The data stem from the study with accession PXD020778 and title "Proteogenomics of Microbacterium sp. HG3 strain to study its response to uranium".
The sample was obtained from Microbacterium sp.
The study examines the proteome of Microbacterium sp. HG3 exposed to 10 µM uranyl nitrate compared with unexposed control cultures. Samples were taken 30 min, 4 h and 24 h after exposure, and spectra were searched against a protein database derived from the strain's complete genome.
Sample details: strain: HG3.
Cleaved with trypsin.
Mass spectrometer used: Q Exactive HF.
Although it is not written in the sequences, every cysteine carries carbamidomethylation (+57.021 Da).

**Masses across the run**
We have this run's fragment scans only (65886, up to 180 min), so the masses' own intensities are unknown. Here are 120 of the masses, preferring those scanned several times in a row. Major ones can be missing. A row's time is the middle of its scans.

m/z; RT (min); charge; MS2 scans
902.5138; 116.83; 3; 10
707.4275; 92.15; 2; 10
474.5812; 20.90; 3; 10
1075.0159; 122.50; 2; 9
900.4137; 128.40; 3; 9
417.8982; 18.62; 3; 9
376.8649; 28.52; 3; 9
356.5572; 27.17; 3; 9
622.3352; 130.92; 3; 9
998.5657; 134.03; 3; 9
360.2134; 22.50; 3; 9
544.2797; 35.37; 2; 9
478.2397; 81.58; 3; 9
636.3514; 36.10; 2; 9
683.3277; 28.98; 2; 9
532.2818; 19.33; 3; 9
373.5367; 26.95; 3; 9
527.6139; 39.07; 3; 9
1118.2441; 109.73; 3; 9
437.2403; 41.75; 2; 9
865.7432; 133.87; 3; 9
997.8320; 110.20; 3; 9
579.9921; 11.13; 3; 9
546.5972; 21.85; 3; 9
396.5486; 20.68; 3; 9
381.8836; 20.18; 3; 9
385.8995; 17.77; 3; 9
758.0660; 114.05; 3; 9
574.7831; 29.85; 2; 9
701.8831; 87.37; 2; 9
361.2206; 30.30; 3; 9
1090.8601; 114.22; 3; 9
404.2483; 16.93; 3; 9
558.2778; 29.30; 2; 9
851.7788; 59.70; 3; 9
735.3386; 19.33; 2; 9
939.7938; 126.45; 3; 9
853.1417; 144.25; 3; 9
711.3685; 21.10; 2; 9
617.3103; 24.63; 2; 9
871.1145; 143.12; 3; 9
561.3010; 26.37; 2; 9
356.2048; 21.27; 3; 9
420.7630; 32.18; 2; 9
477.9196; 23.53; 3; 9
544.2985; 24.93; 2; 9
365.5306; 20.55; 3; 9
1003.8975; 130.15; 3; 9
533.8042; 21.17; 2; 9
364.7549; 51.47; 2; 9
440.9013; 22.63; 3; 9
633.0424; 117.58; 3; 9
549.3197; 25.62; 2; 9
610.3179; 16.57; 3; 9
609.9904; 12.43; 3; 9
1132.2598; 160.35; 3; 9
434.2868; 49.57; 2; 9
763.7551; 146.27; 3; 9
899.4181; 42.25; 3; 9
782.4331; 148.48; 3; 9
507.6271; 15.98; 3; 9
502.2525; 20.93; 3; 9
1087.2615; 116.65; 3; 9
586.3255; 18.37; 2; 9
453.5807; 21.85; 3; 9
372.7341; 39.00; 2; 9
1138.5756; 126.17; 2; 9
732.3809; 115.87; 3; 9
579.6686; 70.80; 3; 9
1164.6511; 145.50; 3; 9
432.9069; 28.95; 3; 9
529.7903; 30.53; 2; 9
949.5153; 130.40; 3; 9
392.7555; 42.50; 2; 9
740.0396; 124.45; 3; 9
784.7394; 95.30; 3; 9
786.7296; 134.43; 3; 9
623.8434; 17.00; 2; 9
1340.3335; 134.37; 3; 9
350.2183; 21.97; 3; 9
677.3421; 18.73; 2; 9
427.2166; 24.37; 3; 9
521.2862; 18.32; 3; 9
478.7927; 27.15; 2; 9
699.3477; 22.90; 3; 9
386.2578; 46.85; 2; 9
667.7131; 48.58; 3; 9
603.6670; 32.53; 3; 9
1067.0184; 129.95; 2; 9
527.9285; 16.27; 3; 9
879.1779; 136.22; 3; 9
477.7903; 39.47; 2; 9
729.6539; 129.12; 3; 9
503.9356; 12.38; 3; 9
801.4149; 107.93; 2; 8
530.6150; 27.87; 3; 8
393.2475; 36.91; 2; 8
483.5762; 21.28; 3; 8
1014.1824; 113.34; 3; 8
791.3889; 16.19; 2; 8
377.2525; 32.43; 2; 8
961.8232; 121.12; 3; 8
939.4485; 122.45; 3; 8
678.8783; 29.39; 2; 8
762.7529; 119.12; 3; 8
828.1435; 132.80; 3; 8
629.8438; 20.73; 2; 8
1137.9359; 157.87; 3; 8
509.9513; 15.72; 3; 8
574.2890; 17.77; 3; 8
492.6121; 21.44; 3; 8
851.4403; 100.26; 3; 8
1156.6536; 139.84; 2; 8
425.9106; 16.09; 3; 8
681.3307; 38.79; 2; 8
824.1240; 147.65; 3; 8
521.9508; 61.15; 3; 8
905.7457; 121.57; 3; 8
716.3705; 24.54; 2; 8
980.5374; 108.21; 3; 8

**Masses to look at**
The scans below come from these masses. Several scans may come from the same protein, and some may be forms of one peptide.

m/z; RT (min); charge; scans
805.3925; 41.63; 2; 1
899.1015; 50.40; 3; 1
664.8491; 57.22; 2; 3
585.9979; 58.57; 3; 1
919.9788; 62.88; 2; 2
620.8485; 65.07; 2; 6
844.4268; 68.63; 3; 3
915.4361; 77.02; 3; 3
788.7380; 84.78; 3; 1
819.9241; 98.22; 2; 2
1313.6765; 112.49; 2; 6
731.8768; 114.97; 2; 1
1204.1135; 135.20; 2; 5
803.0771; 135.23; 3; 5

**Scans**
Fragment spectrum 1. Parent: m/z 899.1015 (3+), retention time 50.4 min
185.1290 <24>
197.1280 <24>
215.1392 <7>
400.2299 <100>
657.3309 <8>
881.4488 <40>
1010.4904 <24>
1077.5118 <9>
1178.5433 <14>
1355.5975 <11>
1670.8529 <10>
Fragment matches: internal LA (185.13), y_3 (400.23), y_8 (881.45), y_9 (1010.49), y_12 (1355.60)
Best hit: RLEEELARLDDETDEPPATDQRP (prob. 0.60)

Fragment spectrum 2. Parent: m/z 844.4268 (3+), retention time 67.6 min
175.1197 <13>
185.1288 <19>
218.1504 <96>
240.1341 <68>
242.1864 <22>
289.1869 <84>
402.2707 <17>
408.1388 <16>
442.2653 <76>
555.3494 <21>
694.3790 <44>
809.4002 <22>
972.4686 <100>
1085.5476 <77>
Fragment matches: b_2 (185.13), y_2 (218.15), internal LK (242.19), y_3 (289.19), y_4 (402.27), internal YDE (408.14), b_4 (442.27), b_5 (555.35), y_6 (694.38), y_7 (809.40), y_8 (972.47), y_9 (1085.55)
Best hit: ALKELQDDGGYQKIYDEYLAAK (prob. 0.90)

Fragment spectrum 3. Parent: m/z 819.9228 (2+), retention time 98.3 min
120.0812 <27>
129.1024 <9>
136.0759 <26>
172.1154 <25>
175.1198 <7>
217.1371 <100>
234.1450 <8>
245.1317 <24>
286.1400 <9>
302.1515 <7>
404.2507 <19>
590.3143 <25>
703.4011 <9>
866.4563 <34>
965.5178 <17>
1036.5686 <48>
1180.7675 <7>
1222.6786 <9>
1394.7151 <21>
Fragment matches: y_1-H2O (129.10), immonium Y (136.08), a_2 (217.14), y_2 (234.15), b_2 (245.13), internal LGD (286.14), b_3 (302.15), y_4 (404.25), y_6 (590.31), y_7 (703.40), y_8 (866.46), y_10 (1036.57), y_12 (1222.68), y_14 (1394.72)
Best hit: MLGDSVAVYLADGLSK (prob. 0.99)
From: L-threonylcarbamoyladenylate synthase (F6W70_06505, A0AAD3X636, Microbacterium maritypicum)

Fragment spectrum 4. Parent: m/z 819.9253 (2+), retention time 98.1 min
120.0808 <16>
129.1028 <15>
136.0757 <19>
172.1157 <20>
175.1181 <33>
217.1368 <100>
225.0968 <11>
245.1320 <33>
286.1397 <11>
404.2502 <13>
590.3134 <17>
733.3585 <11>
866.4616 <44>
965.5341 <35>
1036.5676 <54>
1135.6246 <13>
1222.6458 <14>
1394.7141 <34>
Same precursor as scan 3 and at about the same time. The peaks in common include that scan's b_2, y_4, y_6, y_8, y_10 and y_14.
Fragment matches: y_1-H2O (129.10), immonium Y (136.08), a_2 (217.14), b_2 (245.13), internal LGD (286.14), y_4 (404.25), y_6 (590.31), y_8 (866.46), y_9 (965.53), y_10 (1036.57), y_14 (1394.71)
Best hit: MLGDSVAVYLADGLSK (prob. 0.99)
From: L-threonylcarbamoyladenylate synthase (F6W70_06505, A0AAD3X636, Microbacterium maritypicum)

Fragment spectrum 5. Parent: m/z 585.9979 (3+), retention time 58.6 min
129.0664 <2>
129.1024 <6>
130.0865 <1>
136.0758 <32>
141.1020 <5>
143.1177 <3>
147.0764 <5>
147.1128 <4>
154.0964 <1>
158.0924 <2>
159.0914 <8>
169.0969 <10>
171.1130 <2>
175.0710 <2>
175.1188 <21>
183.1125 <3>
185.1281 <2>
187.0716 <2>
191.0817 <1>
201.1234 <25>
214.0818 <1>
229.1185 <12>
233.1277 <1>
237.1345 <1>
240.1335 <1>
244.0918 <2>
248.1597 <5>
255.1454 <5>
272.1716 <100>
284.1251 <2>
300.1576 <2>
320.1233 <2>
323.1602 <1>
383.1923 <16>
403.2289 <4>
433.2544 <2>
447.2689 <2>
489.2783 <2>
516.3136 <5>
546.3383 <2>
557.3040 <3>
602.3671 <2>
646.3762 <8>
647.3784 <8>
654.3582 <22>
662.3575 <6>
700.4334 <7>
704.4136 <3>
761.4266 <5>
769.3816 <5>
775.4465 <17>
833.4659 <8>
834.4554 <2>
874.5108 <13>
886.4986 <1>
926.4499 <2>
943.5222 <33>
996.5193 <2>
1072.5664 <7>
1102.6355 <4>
Fragment matches: internal PA-CO (141.10), internal AV-CO (143.12), y_1-NH3 (158.09), internal PA (169.10), internal AV (171.11), y_1 (175.12), internal VH (237.13), y_2-NH3 (255.15), y_2 (272.17), internal DPA (284.13), internal DPAV (383.19), internal PVHV (433.25), b_4 (447.27), b_5 (546.34), y_5 (557.30), y_6 (654.36), b_7 (704.41), y_7 (769.38), b_8 (775.45), b_9 (874.51), b_11 (1102.64)
Best hit: LPVHVSAAVLDPAVDPR (prob. 0.80); IPVHVSAAVLDPAVDPR (prob. 0.20)
From: Acetylxylan esterase (PWF71_05325, A0AAJ6AQ17, Microbacterium maritypicum)
Probably mixed in: VEGGELALLDR/2 at m/z 586.32, with b_2 (229.12), y_3 (403.23), y_4 (516.31), y_6 (700.43), y_8 (886.50), y_9 (943.52), y_10 (1072.57)

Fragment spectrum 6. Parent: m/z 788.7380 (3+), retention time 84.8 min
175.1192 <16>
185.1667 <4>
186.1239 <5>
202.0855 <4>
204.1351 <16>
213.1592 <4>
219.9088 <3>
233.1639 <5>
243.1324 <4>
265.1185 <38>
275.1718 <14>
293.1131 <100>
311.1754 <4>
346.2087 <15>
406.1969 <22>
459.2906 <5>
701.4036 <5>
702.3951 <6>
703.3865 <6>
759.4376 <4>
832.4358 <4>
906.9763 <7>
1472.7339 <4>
Fragment matches: y_2-H2O (186.12), y_2 (204.14), internal EI (243.13), a_2 (265.12), y_3 (275.17), b_2 (293.11), y_4 (346.21), b_3 (406.20), y_5 (459.29), y_8 (759.44)
Best hit: YEIFPWANRDEALQTAIAAGK (prob. 0.90)
From: Sugar ABC transporter substrate-binding protein (F6W70_15995, A0AAD3X1B2, Microbacterium maritypicum)

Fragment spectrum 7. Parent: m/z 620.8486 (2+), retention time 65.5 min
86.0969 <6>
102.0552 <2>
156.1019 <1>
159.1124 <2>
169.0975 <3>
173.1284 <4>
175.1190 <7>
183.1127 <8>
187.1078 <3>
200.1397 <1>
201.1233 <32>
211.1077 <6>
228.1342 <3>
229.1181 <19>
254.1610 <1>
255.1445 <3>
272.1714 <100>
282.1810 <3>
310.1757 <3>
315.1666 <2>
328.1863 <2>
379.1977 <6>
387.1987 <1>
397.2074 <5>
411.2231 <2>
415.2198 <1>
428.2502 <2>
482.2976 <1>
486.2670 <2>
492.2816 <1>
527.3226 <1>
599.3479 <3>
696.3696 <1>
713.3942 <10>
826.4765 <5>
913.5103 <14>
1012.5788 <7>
Fragment matches: immonium L/I (86.10), a_1 (102.06), internal VS-CO (159.11), internal VS-H2O (169.10), y_1 (175.12), internal VS (187.11), internal LN-CO (200.14), a_2 (201.12), b_2-H2O (211.11), internal LN (228.13), b_2 (229.12), y_2-H2O (254.16), y_2-NH3 (255.14), y_2 (272.17), b_3-H2O (310.18), internal SLN (315.17), b_3 (328.19), y_3 (387.20), b_4-H2O (397.21), b_4 (415.22), internal SLNL (428.25), y_4 (486.27), y_5 (599.35), y_6-NH3 (696.37), y_6 (713.39), y_7 (826.48), y_8 (913.51), y_9 (1012.58)
Best hit: EVVSLNLVDPR (prob. 0.99)
From: Amidinotransferase (F6W70_01740, A0A4Y4BAQ2, Microbacterium maritypicum)

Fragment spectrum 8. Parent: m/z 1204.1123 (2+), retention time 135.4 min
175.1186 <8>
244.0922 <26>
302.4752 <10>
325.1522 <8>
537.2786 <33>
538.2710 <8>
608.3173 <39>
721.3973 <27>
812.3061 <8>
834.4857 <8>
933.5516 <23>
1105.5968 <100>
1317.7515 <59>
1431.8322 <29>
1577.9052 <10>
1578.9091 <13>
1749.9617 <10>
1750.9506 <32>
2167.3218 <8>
Fragment matches: y_1 (175.12), internal NE (244.09), b_3-H2O (325.15), y_5 (537.28), y_6 (608.32), y_7 (721.40), b_8-H2O (812.31), y_8 (834.49), y_9 (933.55), y_11 (1105.60), y_13 (1317.75), y_15 (1577.91), y_15 13C (1578.91), y_17 (1749.96)
Best hit: EVNEGEGDFLLVGDVILAGTGFR (prob. 0.90)
From: Amidinotransferase (F6W70_01740, A0A4Y4BAQ2, Microbacterium maritypicum)

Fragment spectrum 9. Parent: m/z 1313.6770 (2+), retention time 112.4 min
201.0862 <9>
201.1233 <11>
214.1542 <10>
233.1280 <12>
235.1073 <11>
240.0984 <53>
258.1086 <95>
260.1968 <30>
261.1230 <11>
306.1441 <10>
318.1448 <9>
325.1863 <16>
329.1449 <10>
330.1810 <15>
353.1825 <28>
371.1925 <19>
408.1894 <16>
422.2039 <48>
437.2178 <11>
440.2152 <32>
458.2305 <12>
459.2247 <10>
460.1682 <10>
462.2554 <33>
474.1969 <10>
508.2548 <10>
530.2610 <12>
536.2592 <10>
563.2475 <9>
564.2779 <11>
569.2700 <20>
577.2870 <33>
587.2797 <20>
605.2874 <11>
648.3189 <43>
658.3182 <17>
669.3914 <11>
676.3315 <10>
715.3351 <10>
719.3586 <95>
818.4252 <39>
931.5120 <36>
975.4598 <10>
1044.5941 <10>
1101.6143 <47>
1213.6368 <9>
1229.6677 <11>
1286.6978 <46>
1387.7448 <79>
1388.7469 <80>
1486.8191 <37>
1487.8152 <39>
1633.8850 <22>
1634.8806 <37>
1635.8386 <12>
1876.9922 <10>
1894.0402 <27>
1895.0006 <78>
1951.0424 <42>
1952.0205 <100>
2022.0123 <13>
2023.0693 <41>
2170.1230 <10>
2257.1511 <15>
Fragment matches: internal IS (201.12), internal PY-CO (233.13), internal SF (235.11), b_2-H2O (240.10), b_2 (258.11), y_2 (260.20), internal PY (261.12), internal SFA (306.14), internal GPY (318.14), b_3-H2O (353.18), b_3 (371.19), internal PYF (408.19), b_4-H2O (440.22), b_4 (458.23), y_4 (462.26), y_5 (577.29), b_5-H2O (587.28), b_5 (605.29), y_6 (648.32), b_6-H2O (658.32), b_6 (676.33), b_7-H2O (715.34), y_7 (719.36), y_8 (818.43), y_9 (931.51), b_9-H2O (975.46), y_10 (1044.59), y_11 (1101.61), y_12 (1229.67), y_13 (1286.70), y_14 (1387.74), y_14 13C (1388.75), y_15 (1486.82), y_15 13C (1487.82), y_16 (1633.89), y_16 13C (1634.88)
Best hit: EQISFAGPYFVTGQGLLVAADSDIK (prob. 0.99)

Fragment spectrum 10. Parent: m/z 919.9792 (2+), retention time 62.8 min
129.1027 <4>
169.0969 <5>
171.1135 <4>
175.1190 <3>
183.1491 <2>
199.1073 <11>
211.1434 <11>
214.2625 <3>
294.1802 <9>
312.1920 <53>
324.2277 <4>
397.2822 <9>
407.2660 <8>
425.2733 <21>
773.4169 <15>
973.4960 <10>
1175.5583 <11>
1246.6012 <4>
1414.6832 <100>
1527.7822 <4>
Fragment matches: internal PA (169.10), a_2 (171.11), y_1 (175.12), internal PL-CO (183.15), b_2 (199.11), internal PL (211.14), b_3-H2O (294.18), b_3 (312.19), internal PLL (324.23), a_4 (397.28), b_4-H2O (407.27), b_4 (425.27), y_7 (773.42), y_9 (973.50), y_11 (1175.56), y_12 (1246.60), y_14 (1414.68), y_15 (1527.78)
Best hit: TPLLPAASDAEPLSTAER (prob. 0.90)

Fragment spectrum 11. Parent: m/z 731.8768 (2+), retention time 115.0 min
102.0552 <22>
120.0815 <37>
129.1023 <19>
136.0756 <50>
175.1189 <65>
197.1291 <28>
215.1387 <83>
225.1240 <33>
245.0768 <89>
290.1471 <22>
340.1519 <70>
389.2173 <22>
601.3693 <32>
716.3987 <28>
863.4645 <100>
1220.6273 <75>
Fragment matches: a_1 (102.06), immonium F (120.08), y_1 (175.12), a_2 (215.14), b_2-H2O (225.12), internal DE (245.08), y_2 (290.15), b_3-H2O (340.15), y_3 (389.22), y_5 (601.37), y_6 (716.40), y_7 (863.46), y_10 (1220.63)
Best hit: ELDELFDVLVDR (prob. 0.99)

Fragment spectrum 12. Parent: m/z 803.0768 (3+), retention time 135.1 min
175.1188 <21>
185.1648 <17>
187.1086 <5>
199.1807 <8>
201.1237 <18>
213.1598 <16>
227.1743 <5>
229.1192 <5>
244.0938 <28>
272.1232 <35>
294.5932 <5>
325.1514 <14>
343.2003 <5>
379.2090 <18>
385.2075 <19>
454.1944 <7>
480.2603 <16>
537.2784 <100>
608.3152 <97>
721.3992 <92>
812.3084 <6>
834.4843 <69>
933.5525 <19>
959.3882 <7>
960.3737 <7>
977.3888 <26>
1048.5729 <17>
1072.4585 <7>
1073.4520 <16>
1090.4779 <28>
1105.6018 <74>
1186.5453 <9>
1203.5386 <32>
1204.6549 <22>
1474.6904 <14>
Same neutral mass as scan 8, at another charge and at about the same time. Recurring here: scan 8's y_1, y_5, y_6, y_7, y_8, y_9 and y_11.
Fragment matches: y_1 (175.12), internal LV-CO (185.16), internal LL-CO (199.18), a_2 (201.12), internal LV (213.16), internal LL (227.17), b_2 (229.12), internal NE (244.09), internal VGD (272.12), b_3-H2O (325.15), internal LAGT (343.20), y_3 (379.21), internal LVGD (385.21), b_4-H2O (454.19), y_4 (480.26), y_5 (537.28), y_6 (608.32), y_7 (721.40), b_8-H2O (812.31), y_8 (834.48), y_9 (933.55), b_9-H2O (959.39), b_9-NH3 (960.37), b_9 (977.39), y_10 (1048.57), b_10-H2O (1072.46), b_10-NH3 (1073.45), b_10 (1090.48), y_11 (1105.60), b_11-NH3 (1186.55), b_11 (1203.54), y_12 (1204.65), b_14 (1474.69)
Best hit: EVNEGEGDFLLVGDVILAGTGFR (prob. 0.99)
From: Amidinotransferase (F6W70_01740, A0A4Y4BAQ2, Microbacterium maritypicum)

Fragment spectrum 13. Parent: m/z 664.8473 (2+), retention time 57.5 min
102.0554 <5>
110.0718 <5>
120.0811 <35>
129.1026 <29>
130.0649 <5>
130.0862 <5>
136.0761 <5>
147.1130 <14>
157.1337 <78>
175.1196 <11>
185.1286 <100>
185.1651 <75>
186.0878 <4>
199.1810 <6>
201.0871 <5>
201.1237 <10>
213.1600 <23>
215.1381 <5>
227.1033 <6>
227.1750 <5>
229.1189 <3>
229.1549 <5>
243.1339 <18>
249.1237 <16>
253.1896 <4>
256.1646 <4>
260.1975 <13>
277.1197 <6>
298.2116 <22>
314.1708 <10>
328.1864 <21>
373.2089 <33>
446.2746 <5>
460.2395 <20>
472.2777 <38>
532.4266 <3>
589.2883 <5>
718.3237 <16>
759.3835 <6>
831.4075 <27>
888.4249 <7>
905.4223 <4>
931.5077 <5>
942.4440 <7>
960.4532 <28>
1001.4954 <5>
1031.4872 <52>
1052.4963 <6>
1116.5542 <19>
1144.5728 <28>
Fragment matches: immonium E (102.06), y_1-H2O (129.10), y_1-NH3 (130.09), y_1 (147.11), a_2 (157.13), b_2 (185.13), internal LL-CO (199.18), internal AE (201.09), internal EL-CO (215.14), internal PE (227.10), internal LL (227.18), internal EL (243.13), b_3 (298.21), internal LAE (314.17), y_3 (373.21), y_4 (460.24), y_5 (589.29), y_6 (718.32), y_7 (831.41), y_8-H2O (942.44), y_8 (960.45), y_9 (1031.49), y_10 (1144.57)
Best hit: ALLAELEESPEK (prob. 0.90)
Probably mixed in: LVDLETADPDLK/2 at m/z 664.85, with b_2 (213.16), y_2 (260.20), b_3 (328.19), y_4 (472.28), y_7 (759.38), y_8 (888.42)

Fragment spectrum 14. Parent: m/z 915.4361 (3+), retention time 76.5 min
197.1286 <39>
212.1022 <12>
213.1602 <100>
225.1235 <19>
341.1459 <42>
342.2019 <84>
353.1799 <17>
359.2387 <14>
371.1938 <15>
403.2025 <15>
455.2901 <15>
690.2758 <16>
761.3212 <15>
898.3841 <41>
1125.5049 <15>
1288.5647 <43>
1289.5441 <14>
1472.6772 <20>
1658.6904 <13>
Fragment matches: internal PN (212.10), b_2 (213.16), internal PNE (341.15), b_3 (342.20), internal ELQ-H2O (353.18), internal ELQ (371.19), y_3 (403.20), b_4 (455.29), internal PNEYAD (690.28), y_6 (761.32), y_7 (898.38), y_9 (1125.50), y_10 (1288.56), y_12 (1472.68)
Best hit: VIELQPNEYADAIYNLHQDDNNR (prob. 0.90)
From: Uncharacterized protein (PWF71_14700, A0AAJ5VA82, Microbacterium maritypicum)

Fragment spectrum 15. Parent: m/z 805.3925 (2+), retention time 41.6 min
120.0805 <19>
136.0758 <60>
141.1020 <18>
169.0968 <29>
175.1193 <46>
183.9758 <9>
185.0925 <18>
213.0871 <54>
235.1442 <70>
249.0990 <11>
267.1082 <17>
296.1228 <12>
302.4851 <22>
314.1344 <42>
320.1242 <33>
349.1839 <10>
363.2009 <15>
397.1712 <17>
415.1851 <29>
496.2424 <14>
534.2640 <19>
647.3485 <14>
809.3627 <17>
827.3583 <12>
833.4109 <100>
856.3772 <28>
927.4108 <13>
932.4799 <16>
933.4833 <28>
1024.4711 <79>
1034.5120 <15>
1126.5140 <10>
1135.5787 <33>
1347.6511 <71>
Fragment matches: no assignments
Best hit: not identified

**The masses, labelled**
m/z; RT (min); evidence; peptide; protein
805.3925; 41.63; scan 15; unknown; -
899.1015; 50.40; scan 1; RLEEELARLDDETDEPPATDQRP (uncertain); -
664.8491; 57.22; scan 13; ALLAELEESPEK; -
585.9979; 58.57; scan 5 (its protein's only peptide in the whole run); LPVHVSAAVLDPAVDPR (I or L uncertain); Acetylxylan esterase (A0AAJ6AQ17) (rests on one peptide)
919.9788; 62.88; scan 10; TPLLPAASDAEPLSTAER; -
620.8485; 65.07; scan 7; EVVSLNLVDPR; Amidinotransferase (A0A4Y4BAQ2)
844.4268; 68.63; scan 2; ALKELQDDGGYQKIYDEYLAAK; -
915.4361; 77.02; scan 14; VIELQPNEYADAIYNLHQDDNNR; Uncharacterized protein (A0AAJ5VA82)
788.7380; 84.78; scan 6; YEIFPWANRDEALQTAIAAGK; Sugar ABC transporter substrate-binding protein (A0AAD3X1B2)
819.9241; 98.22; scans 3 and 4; MLGDSVAVYLADGLSK; L-threonylcarbamoyladenylate synthase (A0AAD3X636)
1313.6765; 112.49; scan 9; EQISFAGPYFVTGQGLLVAADSDIK; -
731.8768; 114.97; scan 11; ELDELFDVLVDR; -
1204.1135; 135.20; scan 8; EVNEGEGDFLLVGDVILAGTGFR; Amidinotransferase (A0A4Y4BAQ2)
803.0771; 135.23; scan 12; EVNEGEGDFLLVGDVILAGTGFR; Amidinotransferase (A0A4Y4BAQ2)

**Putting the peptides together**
- Scans 7, 8 and 12: 2 peptides of Amidinotransferase (F6W70_01740, A0A4Y4BAQ2, Microbacterium maritypicum). These scans cover residues 127-149 and 165-175 of its 292 residues.